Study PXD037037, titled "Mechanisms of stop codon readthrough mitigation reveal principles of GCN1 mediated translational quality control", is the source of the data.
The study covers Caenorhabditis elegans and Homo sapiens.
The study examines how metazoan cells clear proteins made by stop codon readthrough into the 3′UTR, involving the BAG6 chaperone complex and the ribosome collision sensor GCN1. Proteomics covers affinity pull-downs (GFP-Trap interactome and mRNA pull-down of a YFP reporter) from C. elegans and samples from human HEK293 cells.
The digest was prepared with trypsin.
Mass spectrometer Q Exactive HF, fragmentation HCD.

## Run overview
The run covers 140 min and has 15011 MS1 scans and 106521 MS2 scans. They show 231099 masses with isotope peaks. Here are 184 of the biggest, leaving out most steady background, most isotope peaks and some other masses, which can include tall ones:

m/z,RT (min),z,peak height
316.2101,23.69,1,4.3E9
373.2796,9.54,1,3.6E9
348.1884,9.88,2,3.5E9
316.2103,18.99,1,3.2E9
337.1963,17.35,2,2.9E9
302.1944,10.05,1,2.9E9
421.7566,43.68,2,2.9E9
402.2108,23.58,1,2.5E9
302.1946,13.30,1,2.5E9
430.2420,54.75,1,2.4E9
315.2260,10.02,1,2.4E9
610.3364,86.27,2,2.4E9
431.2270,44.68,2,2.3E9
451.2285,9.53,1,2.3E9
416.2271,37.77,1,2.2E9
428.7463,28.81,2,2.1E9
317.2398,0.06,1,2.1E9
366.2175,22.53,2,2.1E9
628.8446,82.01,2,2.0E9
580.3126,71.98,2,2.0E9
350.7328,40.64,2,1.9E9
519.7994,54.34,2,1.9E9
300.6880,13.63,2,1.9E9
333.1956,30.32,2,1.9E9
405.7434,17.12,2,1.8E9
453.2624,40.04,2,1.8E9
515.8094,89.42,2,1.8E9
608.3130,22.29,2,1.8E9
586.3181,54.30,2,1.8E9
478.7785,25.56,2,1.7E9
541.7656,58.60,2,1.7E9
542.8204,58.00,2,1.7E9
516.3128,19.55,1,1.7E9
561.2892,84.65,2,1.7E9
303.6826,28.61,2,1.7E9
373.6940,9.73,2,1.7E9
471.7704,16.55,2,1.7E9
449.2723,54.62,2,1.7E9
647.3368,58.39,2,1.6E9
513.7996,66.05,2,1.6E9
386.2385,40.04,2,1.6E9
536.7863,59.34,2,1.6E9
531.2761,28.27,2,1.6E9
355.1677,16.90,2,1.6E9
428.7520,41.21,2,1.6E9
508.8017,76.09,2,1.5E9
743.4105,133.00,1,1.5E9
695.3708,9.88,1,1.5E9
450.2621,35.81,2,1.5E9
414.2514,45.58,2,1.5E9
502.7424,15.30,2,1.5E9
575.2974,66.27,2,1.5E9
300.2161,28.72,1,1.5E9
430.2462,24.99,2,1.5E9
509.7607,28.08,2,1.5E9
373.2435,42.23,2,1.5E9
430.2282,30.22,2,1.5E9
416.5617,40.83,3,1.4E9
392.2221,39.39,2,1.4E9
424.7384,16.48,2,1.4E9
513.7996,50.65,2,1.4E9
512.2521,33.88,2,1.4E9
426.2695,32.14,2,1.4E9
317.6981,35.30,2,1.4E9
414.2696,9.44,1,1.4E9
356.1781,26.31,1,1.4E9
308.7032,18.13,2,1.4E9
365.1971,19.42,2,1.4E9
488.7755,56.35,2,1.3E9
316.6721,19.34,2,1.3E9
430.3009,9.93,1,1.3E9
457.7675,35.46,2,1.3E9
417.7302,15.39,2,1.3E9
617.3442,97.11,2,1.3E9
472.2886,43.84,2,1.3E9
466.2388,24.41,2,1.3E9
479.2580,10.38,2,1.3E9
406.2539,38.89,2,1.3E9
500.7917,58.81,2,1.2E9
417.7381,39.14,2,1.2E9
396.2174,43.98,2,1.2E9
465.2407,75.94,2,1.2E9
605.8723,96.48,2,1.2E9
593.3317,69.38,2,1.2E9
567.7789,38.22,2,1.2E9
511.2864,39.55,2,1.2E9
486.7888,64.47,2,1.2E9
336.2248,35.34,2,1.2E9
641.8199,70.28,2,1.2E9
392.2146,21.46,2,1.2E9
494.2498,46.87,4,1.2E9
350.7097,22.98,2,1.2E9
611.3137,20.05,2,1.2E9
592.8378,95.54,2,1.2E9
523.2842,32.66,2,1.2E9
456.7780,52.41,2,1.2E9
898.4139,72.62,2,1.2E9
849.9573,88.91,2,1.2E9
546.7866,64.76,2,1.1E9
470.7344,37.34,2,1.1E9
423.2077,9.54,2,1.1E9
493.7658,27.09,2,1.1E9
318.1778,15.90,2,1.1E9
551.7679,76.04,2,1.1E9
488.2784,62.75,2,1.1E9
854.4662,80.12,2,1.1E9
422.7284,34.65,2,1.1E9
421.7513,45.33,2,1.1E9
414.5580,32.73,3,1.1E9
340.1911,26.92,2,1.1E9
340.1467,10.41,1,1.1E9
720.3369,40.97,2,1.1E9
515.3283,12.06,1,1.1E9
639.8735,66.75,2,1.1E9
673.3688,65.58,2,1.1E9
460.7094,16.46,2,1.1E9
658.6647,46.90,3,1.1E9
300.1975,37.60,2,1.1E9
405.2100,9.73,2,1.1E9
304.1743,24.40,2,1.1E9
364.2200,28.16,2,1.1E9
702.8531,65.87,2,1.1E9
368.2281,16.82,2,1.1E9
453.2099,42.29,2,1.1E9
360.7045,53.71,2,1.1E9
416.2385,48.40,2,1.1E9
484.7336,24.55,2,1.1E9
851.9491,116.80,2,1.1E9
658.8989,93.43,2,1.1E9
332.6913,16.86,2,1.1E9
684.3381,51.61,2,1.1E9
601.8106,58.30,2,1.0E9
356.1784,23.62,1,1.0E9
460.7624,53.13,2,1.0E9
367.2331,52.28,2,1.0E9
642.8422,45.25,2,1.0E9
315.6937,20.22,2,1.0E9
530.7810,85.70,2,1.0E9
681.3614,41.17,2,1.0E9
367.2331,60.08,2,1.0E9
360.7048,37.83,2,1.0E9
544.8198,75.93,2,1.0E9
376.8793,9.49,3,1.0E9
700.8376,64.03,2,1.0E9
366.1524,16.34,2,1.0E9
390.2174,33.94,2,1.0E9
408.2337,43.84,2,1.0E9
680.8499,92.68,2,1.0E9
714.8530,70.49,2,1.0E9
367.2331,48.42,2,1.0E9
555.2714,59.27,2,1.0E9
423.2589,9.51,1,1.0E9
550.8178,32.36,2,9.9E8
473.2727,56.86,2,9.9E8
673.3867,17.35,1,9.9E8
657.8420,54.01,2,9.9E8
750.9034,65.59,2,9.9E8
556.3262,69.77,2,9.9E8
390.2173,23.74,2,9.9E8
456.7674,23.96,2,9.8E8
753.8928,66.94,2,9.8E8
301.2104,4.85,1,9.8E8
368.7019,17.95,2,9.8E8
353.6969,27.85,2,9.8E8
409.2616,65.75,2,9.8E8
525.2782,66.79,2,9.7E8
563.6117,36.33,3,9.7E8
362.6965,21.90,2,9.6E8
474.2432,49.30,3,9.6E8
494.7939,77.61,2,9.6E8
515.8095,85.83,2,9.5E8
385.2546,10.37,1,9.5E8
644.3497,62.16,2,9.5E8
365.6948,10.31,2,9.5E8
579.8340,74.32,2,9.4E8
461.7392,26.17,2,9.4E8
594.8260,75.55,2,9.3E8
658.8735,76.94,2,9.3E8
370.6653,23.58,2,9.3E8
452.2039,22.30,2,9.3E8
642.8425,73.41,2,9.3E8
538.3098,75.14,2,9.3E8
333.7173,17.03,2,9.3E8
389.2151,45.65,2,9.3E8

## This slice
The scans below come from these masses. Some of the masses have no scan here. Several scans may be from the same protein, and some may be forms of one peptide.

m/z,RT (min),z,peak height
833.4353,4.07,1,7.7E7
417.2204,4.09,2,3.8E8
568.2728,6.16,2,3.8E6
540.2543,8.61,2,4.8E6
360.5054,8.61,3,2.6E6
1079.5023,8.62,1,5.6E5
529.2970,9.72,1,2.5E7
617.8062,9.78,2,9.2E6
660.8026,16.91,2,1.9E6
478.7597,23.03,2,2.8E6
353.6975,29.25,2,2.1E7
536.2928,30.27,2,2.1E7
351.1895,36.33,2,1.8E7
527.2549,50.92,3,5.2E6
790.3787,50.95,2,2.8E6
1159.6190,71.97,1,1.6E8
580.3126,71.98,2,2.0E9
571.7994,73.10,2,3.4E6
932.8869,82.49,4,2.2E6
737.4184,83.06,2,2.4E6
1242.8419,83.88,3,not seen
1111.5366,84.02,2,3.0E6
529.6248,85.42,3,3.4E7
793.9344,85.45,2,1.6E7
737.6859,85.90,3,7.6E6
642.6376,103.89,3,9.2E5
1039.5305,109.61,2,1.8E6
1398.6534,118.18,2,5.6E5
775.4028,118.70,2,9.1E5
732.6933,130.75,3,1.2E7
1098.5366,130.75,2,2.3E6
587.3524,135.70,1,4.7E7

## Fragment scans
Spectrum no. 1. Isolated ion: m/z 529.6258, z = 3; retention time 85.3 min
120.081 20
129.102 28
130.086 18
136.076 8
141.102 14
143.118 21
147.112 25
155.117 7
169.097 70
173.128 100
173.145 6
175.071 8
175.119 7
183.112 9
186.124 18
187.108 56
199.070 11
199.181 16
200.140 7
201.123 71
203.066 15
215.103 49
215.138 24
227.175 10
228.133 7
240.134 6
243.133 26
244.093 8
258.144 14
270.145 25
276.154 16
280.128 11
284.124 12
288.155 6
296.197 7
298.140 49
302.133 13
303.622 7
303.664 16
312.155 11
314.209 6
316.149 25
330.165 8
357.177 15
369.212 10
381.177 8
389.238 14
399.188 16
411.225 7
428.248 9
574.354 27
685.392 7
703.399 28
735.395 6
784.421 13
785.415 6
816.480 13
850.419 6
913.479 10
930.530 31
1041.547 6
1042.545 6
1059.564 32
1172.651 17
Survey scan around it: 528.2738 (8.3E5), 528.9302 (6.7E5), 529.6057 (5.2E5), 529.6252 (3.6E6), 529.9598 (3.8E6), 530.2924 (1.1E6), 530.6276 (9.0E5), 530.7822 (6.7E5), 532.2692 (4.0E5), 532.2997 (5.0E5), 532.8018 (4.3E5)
Matches:
#1 VDSLLENLEK(+57.02)IEK - more likely than not, 75%
Fragment ions: [(129.102, "y1-H2O"), (130.086, "y1-NH3"), (147.112, "y1"), (187.108, "a2"), (215.103, "b2"), (258.144, "y2-H2O"), (276.154, "y2"), (284.124, "b3-H2O"), (296.197, "int. SLL-H2O"), (298.140, "int. DSL-H2O"), (302.133, "b3"), (314.209, "int. SLL"), (316.149, "int. DSL"), (357.177, "int. LEN"), (389.238, "y3"), (428.248, "int. LEK(+57.02)"), (574.354, "y4"), (685.392, "y5-H2O"), (703.399, "y5"), (735.395, "y12-H2O++"), (816.480, "y6"), (930.530, "y7"), (1041.547, "y8-H2O"), (1042.545, "y8-NH3"), (1059.564, "y8"), (1172.651, "y9")]

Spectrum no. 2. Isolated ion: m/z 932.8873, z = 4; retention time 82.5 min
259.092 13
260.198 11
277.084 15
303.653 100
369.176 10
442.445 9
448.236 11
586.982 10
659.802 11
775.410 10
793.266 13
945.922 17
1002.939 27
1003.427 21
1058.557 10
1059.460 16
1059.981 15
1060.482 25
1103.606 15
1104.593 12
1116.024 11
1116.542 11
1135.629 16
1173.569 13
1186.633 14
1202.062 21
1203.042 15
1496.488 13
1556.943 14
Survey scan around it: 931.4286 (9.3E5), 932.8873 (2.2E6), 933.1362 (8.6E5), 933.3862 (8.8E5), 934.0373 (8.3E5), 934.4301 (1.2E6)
Matches:
#1 M(+15.99)ESEGGADDSAEEGDLLDDDDNEDRGDDQLELIK picked at isotope +2 - about even, 55%
Fragment ions: [(260.198, "y2"), (277.084, "b2"), (793.266, "b8"), (1002.939, "y17++"), (1059.460, "y18++"), (1116.024, "y19++"), (1186.633, "y10"), (1202.062, "y21++"), (1496.488, "b15")]

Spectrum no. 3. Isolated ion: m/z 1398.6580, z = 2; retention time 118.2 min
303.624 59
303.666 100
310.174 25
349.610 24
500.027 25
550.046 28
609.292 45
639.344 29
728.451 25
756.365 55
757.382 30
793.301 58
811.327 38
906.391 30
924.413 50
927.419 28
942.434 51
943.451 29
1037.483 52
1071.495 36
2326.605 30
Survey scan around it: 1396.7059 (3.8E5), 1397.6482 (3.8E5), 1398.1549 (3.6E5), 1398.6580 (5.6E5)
Matches:
#1 ETGQEHELIESM(+15.99)PLLEWFANNYK picked at isotope +2 - highly likely, 90%
Fragment ions: [(310.174, "y2"), (609.292, "y5"), (639.344, "int. PLLEW"), (756.365, "y6"), (793.301, "b7-H2O"), (811.327, "b7"), (906.391, "b8-H2O"), (924.413, "b8"), (942.434, "y7"), (1037.483, "b9"), (1071.495, "y8")]

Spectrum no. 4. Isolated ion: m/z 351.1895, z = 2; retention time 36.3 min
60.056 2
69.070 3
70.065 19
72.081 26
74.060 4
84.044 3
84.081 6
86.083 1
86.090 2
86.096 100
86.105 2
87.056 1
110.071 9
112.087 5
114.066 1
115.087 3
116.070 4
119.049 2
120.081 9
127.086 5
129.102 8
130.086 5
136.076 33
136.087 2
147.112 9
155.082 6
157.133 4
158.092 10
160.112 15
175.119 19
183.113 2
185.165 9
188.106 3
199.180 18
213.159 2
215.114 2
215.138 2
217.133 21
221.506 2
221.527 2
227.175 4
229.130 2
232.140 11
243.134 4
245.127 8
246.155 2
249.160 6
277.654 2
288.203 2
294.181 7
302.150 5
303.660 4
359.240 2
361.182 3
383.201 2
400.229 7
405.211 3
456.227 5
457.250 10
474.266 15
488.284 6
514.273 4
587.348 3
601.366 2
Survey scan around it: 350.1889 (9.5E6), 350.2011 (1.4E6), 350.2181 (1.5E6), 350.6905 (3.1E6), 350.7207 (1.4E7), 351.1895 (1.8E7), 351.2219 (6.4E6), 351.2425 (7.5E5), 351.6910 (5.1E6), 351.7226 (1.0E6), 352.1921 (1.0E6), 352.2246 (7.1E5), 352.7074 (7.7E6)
Matches: unidentified

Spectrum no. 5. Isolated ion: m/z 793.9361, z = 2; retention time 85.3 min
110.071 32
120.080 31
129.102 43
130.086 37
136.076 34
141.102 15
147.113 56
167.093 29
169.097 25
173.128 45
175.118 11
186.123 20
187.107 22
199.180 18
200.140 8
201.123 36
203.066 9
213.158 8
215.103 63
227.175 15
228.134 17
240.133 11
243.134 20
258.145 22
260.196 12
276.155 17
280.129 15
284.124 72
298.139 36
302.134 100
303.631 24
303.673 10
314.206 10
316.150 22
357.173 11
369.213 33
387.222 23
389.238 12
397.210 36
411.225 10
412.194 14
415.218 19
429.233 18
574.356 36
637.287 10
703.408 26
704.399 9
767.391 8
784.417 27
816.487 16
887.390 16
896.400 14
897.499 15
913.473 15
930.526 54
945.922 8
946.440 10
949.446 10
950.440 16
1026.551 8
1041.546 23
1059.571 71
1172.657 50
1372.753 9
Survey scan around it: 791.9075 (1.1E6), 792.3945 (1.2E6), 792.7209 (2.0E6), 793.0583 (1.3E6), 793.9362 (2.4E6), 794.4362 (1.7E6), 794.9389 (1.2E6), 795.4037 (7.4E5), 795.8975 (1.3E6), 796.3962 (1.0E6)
Matches:
#1 VDSLLENLEK(+57.02)IEK - more likely than not, 75%
Fragment ions: [(129.102, "y1-H2O"), (130.086, "y1-NH3"), (147.113, "y1"), (173.128, "int. SL-CO"), (187.107, "a2"), (199.180, "int. LL-CO"), (200.140, "int. NL-CO"), (201.123, "int. SL"), (203.066, "int. DS"), (215.103, "b2"), (227.175, "int. LL"), (228.134, "int. NL"), (243.134, "int. LE"), (258.145, "y2-H2O"), (276.155, "y2"), (284.124, "b3-H2O"), (298.139, "int. DSL-H2O"), (302.134, "b3"), (314.206, "int. SLL"), (316.150, "int. DSL"), (387.222, "a4"), (389.238, "y3"), (397.210, "b4-H2O"), (415.218, "b4"), (429.233, "int. DSLL"), (574.356, "y4"), (816.487, "y6"), (930.526, "y7"), (1041.546, "y8-H2O"), (1059.571, "y8"), (1172.657, "y9"), (1372.753, "y11")]

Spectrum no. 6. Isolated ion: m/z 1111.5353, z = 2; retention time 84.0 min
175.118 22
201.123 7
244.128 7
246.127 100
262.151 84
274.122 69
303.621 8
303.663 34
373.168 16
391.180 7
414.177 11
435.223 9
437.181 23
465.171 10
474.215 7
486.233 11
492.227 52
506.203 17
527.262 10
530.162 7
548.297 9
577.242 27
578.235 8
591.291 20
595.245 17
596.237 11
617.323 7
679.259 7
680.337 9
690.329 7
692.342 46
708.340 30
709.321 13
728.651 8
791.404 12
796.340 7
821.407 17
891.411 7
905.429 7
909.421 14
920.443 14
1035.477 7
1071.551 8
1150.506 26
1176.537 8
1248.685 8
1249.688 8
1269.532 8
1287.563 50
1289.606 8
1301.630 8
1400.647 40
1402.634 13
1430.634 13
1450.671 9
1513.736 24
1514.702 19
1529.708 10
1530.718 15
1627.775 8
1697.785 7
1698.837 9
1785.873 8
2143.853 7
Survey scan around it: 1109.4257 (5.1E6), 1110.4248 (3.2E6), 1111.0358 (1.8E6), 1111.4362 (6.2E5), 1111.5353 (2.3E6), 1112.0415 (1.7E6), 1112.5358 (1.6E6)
Matches:
#1 DSLEVAVGVC(+57.02)REDVMGITDR picked at isotope +1 - more likely than not, 65%
Fragment ions: [(175.118, "y1"), (692.342, "y6"), (791.404, "y7"), (1035.477, "y9"), (1430.634, "b13"), (1450.671, "y12"), (1529.708, "b14"), (1530.718, "b14 isotope")]

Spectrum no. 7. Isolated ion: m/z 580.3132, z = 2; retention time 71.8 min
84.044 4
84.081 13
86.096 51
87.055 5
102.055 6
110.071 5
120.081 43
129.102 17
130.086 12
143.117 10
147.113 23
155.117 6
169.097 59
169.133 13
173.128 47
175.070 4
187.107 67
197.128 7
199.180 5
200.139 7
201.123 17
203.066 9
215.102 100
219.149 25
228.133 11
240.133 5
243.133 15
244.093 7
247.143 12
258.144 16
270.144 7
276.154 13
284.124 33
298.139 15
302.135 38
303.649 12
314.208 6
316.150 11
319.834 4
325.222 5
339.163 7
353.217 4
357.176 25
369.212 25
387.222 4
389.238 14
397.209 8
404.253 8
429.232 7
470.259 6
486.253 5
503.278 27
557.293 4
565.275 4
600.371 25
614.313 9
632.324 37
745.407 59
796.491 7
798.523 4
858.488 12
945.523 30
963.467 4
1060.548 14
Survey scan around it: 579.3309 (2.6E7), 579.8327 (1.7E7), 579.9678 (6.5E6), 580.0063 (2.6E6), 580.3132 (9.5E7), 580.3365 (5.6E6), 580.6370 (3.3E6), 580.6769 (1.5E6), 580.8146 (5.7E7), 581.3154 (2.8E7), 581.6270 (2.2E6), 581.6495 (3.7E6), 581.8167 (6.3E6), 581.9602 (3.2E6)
Matches:
#1 VDSLLENLEK - almost certain, 99%
Fragment ions: [(84.044, "Imm-E-H2O"), (84.081, "Imm-K-NH3"), (86.096, "Imm-L/I"), (87.055, "Imm-N"), (102.055, "Imm-E"), (129.102, "y1-H2O"), (130.086, "y1-NH3"), (147.113, "y1"), (173.128, "int. SL-CO"), (175.070, "int. DS-CO"), (187.107, "a2"), (200.139, "int. NL-CO"), (201.123, "int. SL"), (203.066, "int. DS"), (215.102, "b2"), (228.133, "int. NL"), (243.133, "int. LE"), (244.093, "int. EN"), (258.144, "y2-H2O"), (276.154, "y2"), (284.124, "b3-H2O"), (298.139, "int. DSL-H2O"), (302.135, "b3"), (314.208, "int. SLL"), (316.150, "int. DSL"), (339.163, "int. LEN-H2O"), (357.176, "int. LEN"), (389.238, "y3"), (397.209, "b4-H2O"), (429.232, "int. DSLL"), (470.259, "int. LLEN"), (486.253, "y4-NH3"), (503.278, "y4"), (614.313, "y5-H2O"), (632.324, "y5"), (745.407, "y6"), (858.488, "y7"), (945.523, "y8"), (1060.548, "y9")]

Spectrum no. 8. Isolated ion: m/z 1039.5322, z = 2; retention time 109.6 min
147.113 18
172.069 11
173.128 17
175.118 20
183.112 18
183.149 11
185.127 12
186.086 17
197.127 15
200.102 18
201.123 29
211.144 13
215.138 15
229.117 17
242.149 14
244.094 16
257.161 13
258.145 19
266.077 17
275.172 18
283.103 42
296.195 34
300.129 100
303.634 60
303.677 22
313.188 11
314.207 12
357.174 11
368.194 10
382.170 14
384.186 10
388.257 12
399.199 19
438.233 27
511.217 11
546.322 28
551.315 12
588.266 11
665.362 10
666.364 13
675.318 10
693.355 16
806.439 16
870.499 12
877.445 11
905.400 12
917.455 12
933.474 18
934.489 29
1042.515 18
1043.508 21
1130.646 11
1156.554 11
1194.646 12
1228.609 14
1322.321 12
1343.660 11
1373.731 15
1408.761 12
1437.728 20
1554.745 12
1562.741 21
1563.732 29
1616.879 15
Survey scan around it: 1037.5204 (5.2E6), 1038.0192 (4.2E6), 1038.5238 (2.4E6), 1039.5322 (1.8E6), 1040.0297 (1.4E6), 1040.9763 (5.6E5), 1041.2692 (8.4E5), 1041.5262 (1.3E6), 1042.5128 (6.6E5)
Matches:
#1 NGQVELNEFLQLM(+15.99)SAIQK - almost certain, 99%
Fragment ions: [(147.113, "y1"), (172.069, "b2"), (257.161, "y2-H2O"), (258.145, "y2-NH3"), (275.172, "y2"), (283.103, "b3-NH3"), (300.129, "b3"), (313.188, "int. AIQ"), (357.174, "int. QVE"), (382.170, "b4-NH3"), (388.257, "y3"), (399.199, "b4"), (511.217, "b5-NH3"), (546.322, "y5"), (693.355, "y6"), (806.439, "y7"), (870.499, "y8-CH4SO"), (917.455, "y8-NH3"), (934.489, "y8"), (1130.646, "y10-CH4SO"), (1194.646, "y10"), (1373.731, "y12-CH4SO"), (1437.728, "y12")]

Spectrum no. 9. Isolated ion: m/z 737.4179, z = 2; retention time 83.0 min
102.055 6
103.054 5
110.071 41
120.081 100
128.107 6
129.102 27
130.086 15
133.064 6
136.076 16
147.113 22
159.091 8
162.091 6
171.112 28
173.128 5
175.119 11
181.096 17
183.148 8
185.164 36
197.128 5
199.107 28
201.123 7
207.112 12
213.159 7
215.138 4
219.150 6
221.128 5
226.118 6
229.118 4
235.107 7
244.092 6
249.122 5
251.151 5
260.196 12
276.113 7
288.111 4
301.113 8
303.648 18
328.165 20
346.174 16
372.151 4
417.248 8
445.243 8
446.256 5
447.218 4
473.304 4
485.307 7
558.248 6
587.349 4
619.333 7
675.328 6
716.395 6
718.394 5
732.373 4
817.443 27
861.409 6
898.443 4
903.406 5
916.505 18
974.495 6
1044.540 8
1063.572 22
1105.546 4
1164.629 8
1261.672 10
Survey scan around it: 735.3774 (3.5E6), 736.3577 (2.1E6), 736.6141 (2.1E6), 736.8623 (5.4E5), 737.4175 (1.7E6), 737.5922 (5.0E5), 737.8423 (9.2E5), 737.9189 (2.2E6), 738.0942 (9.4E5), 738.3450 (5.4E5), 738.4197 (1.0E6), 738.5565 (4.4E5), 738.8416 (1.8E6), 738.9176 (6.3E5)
Matches:
#1 VIPTFVTENNVIK - almost certain, 99%
Fragment ions: [(102.055, "Imm-E"), (120.081, "Imm-F"), (129.102, "y1-H2O"), (130.086, "y1-NH3"), (147.113, "y1"), (185.164, "a2"), (213.159, "b2"), (260.196, "y2"), (328.165, "int. PTF-H2O"), (346.174, "int. PTF"), (445.243, "int. PTFV"), (473.304, "y4"), (587.349, "y5"), (675.328, "int. PTFVTE"), (716.395, "y6"), (817.443, "y7"), (916.505, "y8"), (1063.572, "y9"), (1164.629, "y10"), (1261.672, "y11")]

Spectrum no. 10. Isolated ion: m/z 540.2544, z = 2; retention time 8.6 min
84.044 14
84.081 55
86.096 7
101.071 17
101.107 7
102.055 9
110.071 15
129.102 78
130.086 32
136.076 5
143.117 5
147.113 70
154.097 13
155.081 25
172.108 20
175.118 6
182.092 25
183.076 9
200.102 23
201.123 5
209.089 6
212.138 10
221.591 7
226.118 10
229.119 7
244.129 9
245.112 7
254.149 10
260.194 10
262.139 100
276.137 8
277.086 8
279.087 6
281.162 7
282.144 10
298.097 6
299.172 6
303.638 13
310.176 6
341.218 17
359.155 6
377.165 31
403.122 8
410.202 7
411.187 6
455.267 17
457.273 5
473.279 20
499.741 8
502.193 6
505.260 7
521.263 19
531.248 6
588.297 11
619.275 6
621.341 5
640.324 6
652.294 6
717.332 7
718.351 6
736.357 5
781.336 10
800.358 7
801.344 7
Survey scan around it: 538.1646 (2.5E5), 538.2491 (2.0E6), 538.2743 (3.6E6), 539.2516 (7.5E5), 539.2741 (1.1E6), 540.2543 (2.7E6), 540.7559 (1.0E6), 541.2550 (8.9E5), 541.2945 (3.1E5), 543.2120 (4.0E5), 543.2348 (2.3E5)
Matches:
#1 QAVEM(+15.99)KN(+0.98)DK - almost certain, 99%
Fragment ions: [(84.044, "Imm-E-H2O"), (84.081, "Imm-K-NH3"), (101.071, "a1"), (101.107, "Imm-K"), (102.055, "Imm-E"), (129.102, "y1-H2O"), (130.086, "y1-NH3"), (147.113, "y1"), (172.108, "a2"), (182.092, "b2-H2O"), (183.076, "b2-NH3"), (200.102, "b2"), (201.123, "int. VE-CO"), (229.119, "int. VE"), (244.129, "y2-H2O"), (245.112, "y2-NH3"), (262.139, "y2"), (276.137, "int. M(+15.99)K"), (277.086, "int. EM(+15.99)"), (281.162, "b3-H2O"), (282.144, "b3-NH3"), (299.172, "b3"), (359.155, "y3-H2O"), (377.165, "y3"), (410.202, "b4-H2O"), (411.187, "b4-NH3"), (505.260, "y4"), (531.248, "precursor-H2O++"), (588.297, "y5-CH4SO"), (652.294, "y5"), (781.336, "y6"), (800.358, "b7-H2O"), (801.344, "b7-NH3")]

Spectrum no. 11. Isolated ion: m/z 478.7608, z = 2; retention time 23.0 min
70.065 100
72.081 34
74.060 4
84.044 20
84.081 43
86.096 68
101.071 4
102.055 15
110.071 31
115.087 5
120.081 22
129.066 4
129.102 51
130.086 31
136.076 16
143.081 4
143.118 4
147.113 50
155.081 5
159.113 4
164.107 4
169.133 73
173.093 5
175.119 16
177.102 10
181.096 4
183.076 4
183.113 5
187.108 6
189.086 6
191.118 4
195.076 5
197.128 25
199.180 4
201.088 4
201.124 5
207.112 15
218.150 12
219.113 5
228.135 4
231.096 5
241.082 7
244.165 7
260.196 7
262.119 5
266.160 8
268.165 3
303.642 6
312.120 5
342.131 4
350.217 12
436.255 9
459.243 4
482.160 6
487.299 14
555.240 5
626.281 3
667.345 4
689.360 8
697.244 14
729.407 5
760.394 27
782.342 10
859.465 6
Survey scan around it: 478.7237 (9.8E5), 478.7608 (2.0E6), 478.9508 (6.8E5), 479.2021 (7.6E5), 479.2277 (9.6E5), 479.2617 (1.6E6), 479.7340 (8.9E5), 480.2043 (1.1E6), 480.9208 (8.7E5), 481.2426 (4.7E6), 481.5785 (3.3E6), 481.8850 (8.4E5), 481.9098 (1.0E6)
Matches:
#1 PVASDIQAR - about even, 60%
Fragment ions: [(70.065, "Imm-P"), (72.081, "Imm-V"), (84.044, "Imm-Q-NH3"), (86.096, "Imm-L/I"), (101.071, "Imm-Q"), (169.133, "a2"), (175.119, "y1"), (197.128, "b2"), (268.165, "b3"), (487.299, "y4"), (689.360, "y6"), (760.394, "y7"), (859.465, "y8")]

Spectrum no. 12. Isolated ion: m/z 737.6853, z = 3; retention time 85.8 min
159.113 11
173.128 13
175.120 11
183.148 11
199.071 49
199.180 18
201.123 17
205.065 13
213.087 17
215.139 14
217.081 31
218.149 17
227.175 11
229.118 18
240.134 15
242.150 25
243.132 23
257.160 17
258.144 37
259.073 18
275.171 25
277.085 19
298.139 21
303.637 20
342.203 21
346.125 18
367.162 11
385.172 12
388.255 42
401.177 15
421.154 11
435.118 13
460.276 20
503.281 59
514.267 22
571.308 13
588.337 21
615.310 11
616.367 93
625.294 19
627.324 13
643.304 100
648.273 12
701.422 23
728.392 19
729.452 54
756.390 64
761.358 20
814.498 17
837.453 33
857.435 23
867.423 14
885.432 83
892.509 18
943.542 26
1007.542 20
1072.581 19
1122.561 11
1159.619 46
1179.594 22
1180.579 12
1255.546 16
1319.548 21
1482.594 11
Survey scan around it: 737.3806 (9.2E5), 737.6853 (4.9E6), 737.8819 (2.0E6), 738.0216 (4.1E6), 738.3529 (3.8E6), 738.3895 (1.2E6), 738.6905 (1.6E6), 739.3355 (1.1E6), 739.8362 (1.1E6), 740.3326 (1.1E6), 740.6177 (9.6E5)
Matches:
#1 ERDLELEM(+15.99)GDDYILDLQK - almost certain, 99%
Fragment ions: [(199.180, "int. IL-CO"), (201.123, "int. DL-CO"), (205.065, "int. M(+15.99)G"), (215.139, "int. LE-CO"), (227.175, "int. IL"), (229.118, "int. DL"), (242.150, "int. LQ"), (243.132, "int. LE"), (257.160, "y2-H2O"), (258.144, "y2-NH3"), (259.073, "int. EM(+15.99)-H2O"), (275.171, "y2"), (277.085, "int. EM(+15.99)"), (342.203, "int. ILD"), (388.255, "y3"), (401.177, "b3"), (435.118, "int. M(+15.99)GDD"), (503.281, "y4"), (514.267, "b4"), (615.310, "a5"), (616.367, "y5"), (625.294, "b5-H2O"), (643.304, "b5"), (728.392, "a6"), (729.452, "y6"), (756.390, "b6"), (857.435, "a7"), (867.423, "b7-H2O"), (885.432, "b7"), (892.509, "y7"), (1007.542, "y8"), (1122.561, "y9"), (1179.594, "y10"), (1255.546, "b11-CH4SO"), (1319.548, "b11"), (1482.594, "b12")]

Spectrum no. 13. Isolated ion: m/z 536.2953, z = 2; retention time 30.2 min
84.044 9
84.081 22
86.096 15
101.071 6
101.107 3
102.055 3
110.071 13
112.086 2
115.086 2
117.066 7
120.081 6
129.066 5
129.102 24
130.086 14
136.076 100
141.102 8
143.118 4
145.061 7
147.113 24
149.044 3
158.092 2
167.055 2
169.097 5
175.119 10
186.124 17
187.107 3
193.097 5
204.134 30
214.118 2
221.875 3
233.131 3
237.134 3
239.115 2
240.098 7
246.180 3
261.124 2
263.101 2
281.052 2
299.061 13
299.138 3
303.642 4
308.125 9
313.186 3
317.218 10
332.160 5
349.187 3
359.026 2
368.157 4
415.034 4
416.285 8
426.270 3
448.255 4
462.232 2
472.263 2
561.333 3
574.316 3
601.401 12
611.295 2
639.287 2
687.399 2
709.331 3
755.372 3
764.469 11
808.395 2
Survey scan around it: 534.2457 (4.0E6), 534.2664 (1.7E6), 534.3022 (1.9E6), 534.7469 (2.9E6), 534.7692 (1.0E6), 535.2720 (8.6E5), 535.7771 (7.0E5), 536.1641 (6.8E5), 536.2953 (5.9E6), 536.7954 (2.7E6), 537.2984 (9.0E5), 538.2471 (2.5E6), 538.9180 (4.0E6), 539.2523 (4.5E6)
Matches:
#1 SGYYK(+57.02)VLGK - highly likely, 90%
Fragment ions: [(84.081, "Imm-K-NH3"), (86.096, "Imm-L/I"), (101.107, "Imm-K"), (117.066, "a2"), (129.102, "y1-H2O"), (130.086, "y1-NH3"), (136.076, "Imm-Y"), (145.061, "b2"), (147.113, "y1"), (186.124, "y2-H2O"), (187.107, "y2-NH3"), (204.134, "y2"), (308.125, "b3"), (317.218, "y3"), (349.187, "int. YK(+57.02)"), (416.285, "y4"), (448.255, "int. YK(+57.02)V"), (601.401, "y5"), (755.372, "b6"), (764.469, "y6")]

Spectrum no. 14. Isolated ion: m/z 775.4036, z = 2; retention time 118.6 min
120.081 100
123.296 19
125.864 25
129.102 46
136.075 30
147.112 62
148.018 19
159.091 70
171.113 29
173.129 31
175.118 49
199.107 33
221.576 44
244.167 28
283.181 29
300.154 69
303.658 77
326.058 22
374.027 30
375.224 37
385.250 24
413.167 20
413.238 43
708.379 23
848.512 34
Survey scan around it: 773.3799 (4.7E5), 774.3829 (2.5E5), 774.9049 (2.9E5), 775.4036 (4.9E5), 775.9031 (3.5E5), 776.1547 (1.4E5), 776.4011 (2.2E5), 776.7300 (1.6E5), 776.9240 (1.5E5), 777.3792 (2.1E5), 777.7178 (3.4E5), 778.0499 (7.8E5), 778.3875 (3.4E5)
Matches: unidentified

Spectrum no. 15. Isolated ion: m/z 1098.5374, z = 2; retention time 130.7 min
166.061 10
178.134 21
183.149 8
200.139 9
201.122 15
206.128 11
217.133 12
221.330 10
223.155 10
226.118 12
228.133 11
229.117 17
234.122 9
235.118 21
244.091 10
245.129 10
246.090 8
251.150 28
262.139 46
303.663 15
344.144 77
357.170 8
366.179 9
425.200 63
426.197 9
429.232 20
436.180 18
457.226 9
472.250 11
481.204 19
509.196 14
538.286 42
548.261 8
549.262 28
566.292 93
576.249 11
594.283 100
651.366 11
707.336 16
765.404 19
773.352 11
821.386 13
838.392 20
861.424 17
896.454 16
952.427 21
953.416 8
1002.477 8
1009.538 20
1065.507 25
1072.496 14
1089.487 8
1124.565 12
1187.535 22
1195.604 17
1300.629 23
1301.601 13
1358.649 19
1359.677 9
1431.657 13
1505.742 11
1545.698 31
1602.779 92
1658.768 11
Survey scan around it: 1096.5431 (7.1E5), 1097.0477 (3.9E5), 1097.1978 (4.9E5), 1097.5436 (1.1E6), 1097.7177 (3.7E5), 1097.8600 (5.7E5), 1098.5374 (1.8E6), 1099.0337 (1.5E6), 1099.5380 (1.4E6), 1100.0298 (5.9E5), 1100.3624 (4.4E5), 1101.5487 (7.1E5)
Matches:
#1 LDDIHPFYADLMNILYDK - almost certain, 99%
Fragment ions: [(200.139, "int. NI-CO"), (201.122, "a2"), (217.133, "int. PF-CO"), (223.155, "int. IH-CO"), (228.133, "int. NI"), (229.117, "b2"), (235.118, "int. HP"), (245.129, "int. PF"), (246.090, "int. MN"), (251.150, "int. IH"), (262.139, "y2"), (344.144, "b3"), (366.179, "int. DIH"), (425.200, "y3"), (429.232, "a4"), (457.226, "b4"), (481.204, "int. DDIH"), (538.286, "y4"), (566.292, "a5"), (594.283, "b5"), (651.366, "y5"), (707.336, "b12-H2O++"), (765.404, "y6"), (773.352, "b13++"), (821.386, "b14-NH3++"), (861.424, "y14-H2O++"), (896.454, "y7"), (1009.538, "y8"), (1072.496, "b9"), (1124.565, "y9"), (1187.535, "b10"), (1195.604, "y10"), (1300.629, "b11"), (1358.649, "y11"), (1431.657, "b12"), (1505.742, "y12"), (1545.698, "b13"), (1602.779, "y13"), (1658.768, "b14")]

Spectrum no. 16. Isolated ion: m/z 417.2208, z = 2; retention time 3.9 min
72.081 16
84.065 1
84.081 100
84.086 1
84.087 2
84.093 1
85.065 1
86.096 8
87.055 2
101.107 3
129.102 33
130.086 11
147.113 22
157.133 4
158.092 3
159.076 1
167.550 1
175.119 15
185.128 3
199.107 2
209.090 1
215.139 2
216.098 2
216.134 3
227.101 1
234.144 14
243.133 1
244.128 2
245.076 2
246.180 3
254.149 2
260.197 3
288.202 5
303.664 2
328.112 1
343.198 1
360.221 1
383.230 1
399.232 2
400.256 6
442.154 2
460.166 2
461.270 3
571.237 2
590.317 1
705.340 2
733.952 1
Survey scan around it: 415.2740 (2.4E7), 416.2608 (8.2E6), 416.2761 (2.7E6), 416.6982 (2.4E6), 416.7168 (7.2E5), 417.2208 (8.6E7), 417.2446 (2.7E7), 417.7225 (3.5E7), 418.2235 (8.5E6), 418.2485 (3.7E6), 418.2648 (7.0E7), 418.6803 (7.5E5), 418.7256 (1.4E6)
Matches:
#1 KDETNVK - almost certain, 99%
Fragment ions: [(72.081, "Imm-V"), (84.081, "Imm-K-NH3"), (87.055, "Imm-N"), (101.107, "a1"), (129.102, "y1-H2O"), (130.086, "y1-NH3"), (147.113, "y1"), (216.134, "a2"), (227.101, "b2-NH3"), (244.128, "b2"), (246.180, "y2"), (343.198, "y3-NH3"), (360.221, "y3"), (460.166, "int. DETN"), (461.270, "y4"), (571.237, "b5-NH3"), (590.317, "y5"), (705.340, "y6")]

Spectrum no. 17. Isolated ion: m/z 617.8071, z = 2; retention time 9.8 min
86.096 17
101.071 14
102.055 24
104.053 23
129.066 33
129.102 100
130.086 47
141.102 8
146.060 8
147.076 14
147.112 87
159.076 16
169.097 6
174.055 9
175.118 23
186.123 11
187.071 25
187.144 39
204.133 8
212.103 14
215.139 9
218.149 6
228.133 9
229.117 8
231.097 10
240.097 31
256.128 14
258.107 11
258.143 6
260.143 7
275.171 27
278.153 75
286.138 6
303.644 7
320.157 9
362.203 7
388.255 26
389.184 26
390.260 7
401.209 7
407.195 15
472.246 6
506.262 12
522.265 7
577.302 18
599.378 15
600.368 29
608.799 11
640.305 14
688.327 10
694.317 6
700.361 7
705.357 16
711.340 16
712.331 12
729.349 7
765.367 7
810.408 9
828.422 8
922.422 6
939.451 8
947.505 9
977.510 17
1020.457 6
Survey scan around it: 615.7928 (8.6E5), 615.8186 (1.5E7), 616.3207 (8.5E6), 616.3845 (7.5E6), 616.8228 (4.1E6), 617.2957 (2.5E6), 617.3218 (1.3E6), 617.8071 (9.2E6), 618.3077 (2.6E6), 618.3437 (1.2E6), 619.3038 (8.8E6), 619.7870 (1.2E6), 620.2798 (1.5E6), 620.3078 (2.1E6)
Matches:
#1 EQSK(+57.02)QAVEMK - more likely than not, 75%
Fragment ions: [(101.071, "Imm-Q"), (102.055, "a1"), (104.053, "Imm-M"), (129.102, "y1-H2O"), (130.086, "y1-NH3"), (147.112, "y1"), (229.117, "int. VE"), (240.097, "b2-H2O"), (258.107, "b2"), (260.143, "y2-H2O"), (278.153, "y2"), (389.184, "y3-H2O"), (407.195, "y3"), (506.262, "y4"), (577.302, "y5"), (608.799, "precursor-H2O++"), (640.305, "b5-H2O"), (688.327, "y6-NH3"), (705.357, "y6"), (711.340, "b6-H2O"), (712.331, "b6-NH3"), (729.349, "b6"), (810.408, "b7-H2O"), (828.422, "b7"), (939.451, "b8-H2O"), (977.510, "y8")]

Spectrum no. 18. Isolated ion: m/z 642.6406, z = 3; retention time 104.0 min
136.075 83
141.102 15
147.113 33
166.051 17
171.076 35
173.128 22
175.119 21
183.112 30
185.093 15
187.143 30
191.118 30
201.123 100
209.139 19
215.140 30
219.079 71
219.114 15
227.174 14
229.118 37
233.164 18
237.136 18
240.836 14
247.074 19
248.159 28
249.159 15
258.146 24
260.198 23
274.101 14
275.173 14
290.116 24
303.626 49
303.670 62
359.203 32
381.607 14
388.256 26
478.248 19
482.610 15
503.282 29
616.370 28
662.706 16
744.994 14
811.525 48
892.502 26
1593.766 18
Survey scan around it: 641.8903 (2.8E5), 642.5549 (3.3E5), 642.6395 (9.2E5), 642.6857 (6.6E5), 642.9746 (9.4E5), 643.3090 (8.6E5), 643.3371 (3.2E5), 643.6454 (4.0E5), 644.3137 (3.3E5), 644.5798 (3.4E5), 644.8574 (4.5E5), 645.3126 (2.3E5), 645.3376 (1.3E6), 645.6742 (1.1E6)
Against scan 12, the neutral mass is about 285.13 Da lighter. The peaks in common include scan 12's y2, y3, y4, y5 and y7.
Matches:
#1 DLELEM(+15.99)GDDYILDLQK - highly likely, 90%
Fragment ions: [(136.075, "Imm-Y"), (147.113, "y1"), (201.123, "a2"), (229.118, "b2"), (258.146, "y2-NH3"), (275.173, "y2"), (388.256, "y3"), (503.282, "y4"), (616.370, "y5"), (892.502, "y7")]

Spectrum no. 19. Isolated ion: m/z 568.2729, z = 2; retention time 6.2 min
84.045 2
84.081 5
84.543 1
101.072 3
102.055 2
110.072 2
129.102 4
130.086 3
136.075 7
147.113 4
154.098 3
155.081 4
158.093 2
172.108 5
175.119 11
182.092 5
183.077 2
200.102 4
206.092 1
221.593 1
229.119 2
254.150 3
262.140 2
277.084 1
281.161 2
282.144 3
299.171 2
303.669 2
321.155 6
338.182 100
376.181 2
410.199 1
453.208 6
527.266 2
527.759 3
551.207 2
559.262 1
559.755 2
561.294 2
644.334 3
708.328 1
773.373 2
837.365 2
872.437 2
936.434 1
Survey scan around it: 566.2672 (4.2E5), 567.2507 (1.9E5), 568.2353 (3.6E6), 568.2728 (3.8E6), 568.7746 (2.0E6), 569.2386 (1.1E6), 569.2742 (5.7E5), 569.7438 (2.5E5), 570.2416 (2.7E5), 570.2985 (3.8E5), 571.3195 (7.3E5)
Relative to scan 10, the neutral mass is about 56.04 Da heavier. The peaks in common include that scan's b2, b3, y1 and y2. Shifted by that mass: that scan's y4 to 561.294, y5 to 708.328, y6 to 837.365.
Matches:
#1 QAVEM(+15.99)K(+57.02)NDK - more likely than not, 75%
Fragment ions: [(84.045, "Imm-E-H2O"), (84.081, "Imm-K-NH3"), (101.072, "a1"), (102.055, "Imm-E"), (129.102, "y1-H2O"), (130.086, "y1-NH3"), (147.113, "y1"), (172.108, "a2"), (182.092, "b2-H2O"), (183.077, "b2-NH3"), (200.102, "b2"), (262.140, "y2"), (281.161, "b3-H2O"), (282.144, "b3-NH3"), (299.171, "b3"), (376.181, "y3"), (410.199, "b4-H2O"), (559.262, "precursor-H2O++"), (559.755, "precursor-NH3++"), (561.294, "y4"), (644.334, "y5-CH4SO"), (708.328, "y5"), (773.373, "y6-CH4SO"), (837.365, "y6"), (936.434, "y7")]

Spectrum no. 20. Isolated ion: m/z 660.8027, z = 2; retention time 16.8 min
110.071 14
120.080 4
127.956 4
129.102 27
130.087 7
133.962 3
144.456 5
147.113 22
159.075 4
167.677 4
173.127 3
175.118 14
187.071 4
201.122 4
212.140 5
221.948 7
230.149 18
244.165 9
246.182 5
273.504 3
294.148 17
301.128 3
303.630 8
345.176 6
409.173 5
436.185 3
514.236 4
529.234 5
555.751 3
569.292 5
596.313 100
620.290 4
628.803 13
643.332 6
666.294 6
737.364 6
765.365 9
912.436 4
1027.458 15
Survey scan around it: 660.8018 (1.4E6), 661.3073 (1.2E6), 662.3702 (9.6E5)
Matches:
#1 GEADRHVFDM(+15.99)K - almost certain, 99%
Fragment ions: [(110.071, "Imm-H"), (120.080, "Imm-F"), (129.102, "y1-H2O"), (130.087, "y1-NH3"), (147.113, "y1"), (159.075, "a2"), (187.071, "b2"), (230.149, "y2-CH4SO"), (294.148, "y2"), (345.176, "y3-CH4SO"), (409.173, "y3"), (514.236, "b9++"), (529.234, "b5"), (628.803, "precursor-CH4SO++"), (666.294, "b6"), (737.364, "a7"), (765.365, "b7"), (912.436, "b8"), (1027.458, "b9")]

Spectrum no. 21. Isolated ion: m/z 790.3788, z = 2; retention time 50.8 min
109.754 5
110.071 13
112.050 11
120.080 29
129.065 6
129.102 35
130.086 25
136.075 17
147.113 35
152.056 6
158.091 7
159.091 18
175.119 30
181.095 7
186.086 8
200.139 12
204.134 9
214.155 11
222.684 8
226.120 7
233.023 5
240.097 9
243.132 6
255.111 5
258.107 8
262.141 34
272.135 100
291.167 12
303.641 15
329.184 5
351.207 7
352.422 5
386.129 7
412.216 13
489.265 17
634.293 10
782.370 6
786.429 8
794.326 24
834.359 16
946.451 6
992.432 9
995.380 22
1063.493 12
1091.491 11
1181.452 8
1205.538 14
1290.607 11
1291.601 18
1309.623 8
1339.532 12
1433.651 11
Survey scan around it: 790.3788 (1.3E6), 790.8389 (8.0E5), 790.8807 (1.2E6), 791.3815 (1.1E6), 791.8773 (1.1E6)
Matches:
#1 RN(+0.98)QSFC(+57.02)PTVNLDK - highly likely, 90%
Fragment ions: [(120.080, "Imm-F"), (129.102, "y1-H2O"), (130.086, "y1-NH3"), (147.113, "y1"), (255.111, "b2-NH3"), (262.141, "y2"), (272.135, "b2"), (412.216, "int. PTVN"), (489.265, "y4"), (634.293, "b5"), (786.429, "y7"), (794.326, "b6"), (992.432, "b8"), (1063.493, "a9"), (1091.491, "b9"), (1205.538, "b10"), (1290.607, "y11-H2O"), (1291.601, "y11-NH3"), (1433.651, "b12")]

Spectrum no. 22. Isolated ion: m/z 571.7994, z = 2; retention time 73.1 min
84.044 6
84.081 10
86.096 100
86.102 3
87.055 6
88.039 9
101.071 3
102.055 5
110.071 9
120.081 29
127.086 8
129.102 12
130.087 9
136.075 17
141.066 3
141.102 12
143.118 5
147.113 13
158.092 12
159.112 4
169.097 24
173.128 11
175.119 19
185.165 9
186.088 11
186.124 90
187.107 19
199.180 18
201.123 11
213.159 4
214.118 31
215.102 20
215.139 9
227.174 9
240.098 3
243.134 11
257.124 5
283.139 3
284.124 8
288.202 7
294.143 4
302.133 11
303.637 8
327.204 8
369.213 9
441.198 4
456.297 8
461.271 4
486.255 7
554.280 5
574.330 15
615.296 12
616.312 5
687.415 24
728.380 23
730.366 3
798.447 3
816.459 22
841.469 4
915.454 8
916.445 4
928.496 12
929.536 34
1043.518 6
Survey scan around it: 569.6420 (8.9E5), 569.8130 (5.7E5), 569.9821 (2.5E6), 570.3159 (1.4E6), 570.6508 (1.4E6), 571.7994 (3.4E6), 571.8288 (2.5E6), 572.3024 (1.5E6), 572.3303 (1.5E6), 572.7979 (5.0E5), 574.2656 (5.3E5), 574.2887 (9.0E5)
Compared with scan 7, this peptide measures about 17.03 Da lighter. Recurring here: that scan's b2, b3 and y1. Shifted by that mass: that scan's y4 to 486.255, y5 to 615.296, y6 to 728.380, y7 to 841.469, y8 to 928.496.
Matches:
#1 VDSLLEN(-17.03)LEK - more likely than not, 70%
Fragment ions: [(84.044, "Imm-E-H2O"), (84.081, "Imm-K-NH3"), (86.096, "Imm-L/I"), (88.039, "Imm-D"), (102.055, "Imm-E"), (129.102, "y1-H2O"), (130.087, "y1-NH3"), (147.113, "y1"), (187.107, "a2"), (215.102, "b2"), (284.124, "b3-H2O"), (302.133, "b3"), (486.255, "y4"), (615.296, "y5"), (728.380, "y6"), (841.469, "y7"), (928.496, "y8"), (1043.518, "y9")]

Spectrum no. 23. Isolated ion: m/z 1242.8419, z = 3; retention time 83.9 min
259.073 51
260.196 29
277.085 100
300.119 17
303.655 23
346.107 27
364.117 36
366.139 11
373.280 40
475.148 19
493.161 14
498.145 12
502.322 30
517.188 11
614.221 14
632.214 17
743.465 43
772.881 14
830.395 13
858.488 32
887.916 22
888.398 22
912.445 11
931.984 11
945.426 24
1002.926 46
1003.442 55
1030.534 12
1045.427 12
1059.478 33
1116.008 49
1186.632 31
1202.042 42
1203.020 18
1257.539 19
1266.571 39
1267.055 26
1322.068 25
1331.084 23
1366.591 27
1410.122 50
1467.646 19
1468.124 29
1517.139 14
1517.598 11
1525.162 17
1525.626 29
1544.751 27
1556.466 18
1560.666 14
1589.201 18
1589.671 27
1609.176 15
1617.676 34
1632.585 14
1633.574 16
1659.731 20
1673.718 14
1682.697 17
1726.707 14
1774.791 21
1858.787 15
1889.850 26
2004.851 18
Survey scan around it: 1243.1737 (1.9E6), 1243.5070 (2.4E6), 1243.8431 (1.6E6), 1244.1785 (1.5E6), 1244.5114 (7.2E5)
Matches:
#1 M(+15.99)ESEGGADDSAEEGDLLDDDDNEDRGDDQLELIK - almost certain, 99%
Fragment ions: [(259.073, "b2-H2O"), (260.196, "y2"), (277.085, "b2"), (300.119, "b3-CH4SO"), (346.107, "b3-H2O"), (364.117, "b3"), (373.280, "y3"), (475.148, "b4-H2O"), (493.161, "b4"), (502.322, "y4"), (743.465, "y6"), (772.881, "y13++"), (830.395, "y14++"), (858.488, "y7"), (887.916, "y15++"), (945.426, "y16++"), (1002.926, "y17++"), (1030.534, "y9"), (1059.478, "y18++"), (1116.008, "y19++"), (1186.632, "y10"), (1202.042, "y21++"), (1257.539, "y22-H2O++"), (1266.571, "y22++"), (1322.068, "y23-H2O++"), (1331.084, "y23++"), (1366.591, "y24++"), (1410.122, "y25++"), (1467.646, "y26++"), (1525.162, "y27++"), (1544.751, "y13"), (1560.666, "y28++"), (1589.201, "y29++"), (1609.176, "y30-NH3++"), (1617.676, "y30++"), (1673.718, "y31-NH3++"), (1774.791, "y15"), (1889.850, "y16"), (2004.851, "y17")]

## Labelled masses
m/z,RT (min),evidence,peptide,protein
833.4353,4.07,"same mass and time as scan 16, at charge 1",KDETNVK,HNRNPC
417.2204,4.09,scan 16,KDETNVK,HNRNPC
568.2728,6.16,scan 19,QAVEM(+15.99)K(+57.02)NDK (uncertain),"HNRNPC, if the peptide is right"
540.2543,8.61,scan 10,QAVEM(+15.99)KN(+0.98)DK,HNRNPC
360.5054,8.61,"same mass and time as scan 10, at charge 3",QAVEM(+15.99)KN(+0.98)DK,HNRNPC
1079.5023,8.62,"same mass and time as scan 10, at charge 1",QAVEM(+15.99)KN(+0.98)DK,HNRNPC
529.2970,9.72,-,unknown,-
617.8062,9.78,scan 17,EQSK(+57.02)QAVEMK (uncertain),"HNRNPC, if the peptide is right"
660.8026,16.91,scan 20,GEADRHVFDM(+15.99)K,GTPBP4
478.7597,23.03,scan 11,PVASDIQAR (uncertain),"FNDC3A, if the peptide is right"
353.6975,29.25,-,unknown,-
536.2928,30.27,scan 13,SGYYK(+57.02)VLGK,RPL27A
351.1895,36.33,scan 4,unknown,-
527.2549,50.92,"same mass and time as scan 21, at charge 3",RN(+0.98)QSFC(+57.02)PTVNLDK,RPL27A
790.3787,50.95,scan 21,RN(+0.98)QSFC(+57.02)PTVNLDK,RPL27A
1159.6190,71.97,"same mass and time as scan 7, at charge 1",VDSLLENLEK,HNRNPC (or a close relative)
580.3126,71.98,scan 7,VDSLLENLEK,HNRNPC (or a close relative)
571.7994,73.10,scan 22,VDSLLEN(-17.03)LEK (uncertain),"HNRNPC (or a close relative), if the peptide is right"
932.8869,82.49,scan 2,M(+15.99)ESEGGADDSAEEGDLLDDDDNEDRGDDQLELIK picked at isotope +2 (uncertain),"HNRNPC, if the peptide is right"
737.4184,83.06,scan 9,VIPTFVTENNVIK,CCP110
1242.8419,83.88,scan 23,M(+15.99)ESEGGADDSAEEGDLLDDDDNEDRGDDQLELIK,HNRNPC
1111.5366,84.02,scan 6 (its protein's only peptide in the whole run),DSLEVAVGVC(+57.02)REDVMGITDR picked at isotope +1 (uncertain),"TRIM4, if the peptide is right (rests on one peptide)"
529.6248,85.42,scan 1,VDSLLENLEK(+57.02)IEK (uncertain),"HNRNPC (or a close relative), if the peptide is right"
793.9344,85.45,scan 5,VDSLLENLEK(+57.02)IEK (uncertain),"HNRNPC (or a close relative), if the peptide is right"
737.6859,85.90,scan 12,ERDLELEM(+15.99)GDDYILDLQK,GTPBP4
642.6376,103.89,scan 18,DLELEM(+15.99)GDDYILDLQK,GTPBP4
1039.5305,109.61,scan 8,NGQVELNEFLQLM(+15.99)SAIQK,GPD2
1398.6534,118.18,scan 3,ETGQEHELIESM(+15.99)PLLEWFANNYK picked at isotope +2,ETF1
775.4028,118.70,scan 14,unknown,-
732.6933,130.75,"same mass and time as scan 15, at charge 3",LDDIHPFYADLMNILYDK,GTPBP4
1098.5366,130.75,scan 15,LDDIHPFYADLMNILYDK,GTPBP4
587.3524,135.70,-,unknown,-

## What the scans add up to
- Scans 7, 10, 16 and 23: 4 peptides of Heterogeneous nuclear ribonucleoproteins C1/C2 (HNRNPC, P07910, Homo sapiens). These scans cover residues 207-216, 224-232 and 244-284 of its 306 residues. 1 of the peptides could also come from a close relative. Scans 1, 2, 5, 17, 19 and 22 may belong here too.
- Scans 12, 15, 18 and 20: 4 peptides of GTP-binding protein 4 (GTPBP4, Q9BZE4, Homo sapiens). These scans cover residues 72-89, 398-415 and 607-617 of its 634 residues.
- Scans 13 and 21: 2 peptides of Large ribosomal subunit protein uL15 (RPL27A, P46776, Homo sapiens). These scans cover residues 65-77 and 106-114 of its 148 residues.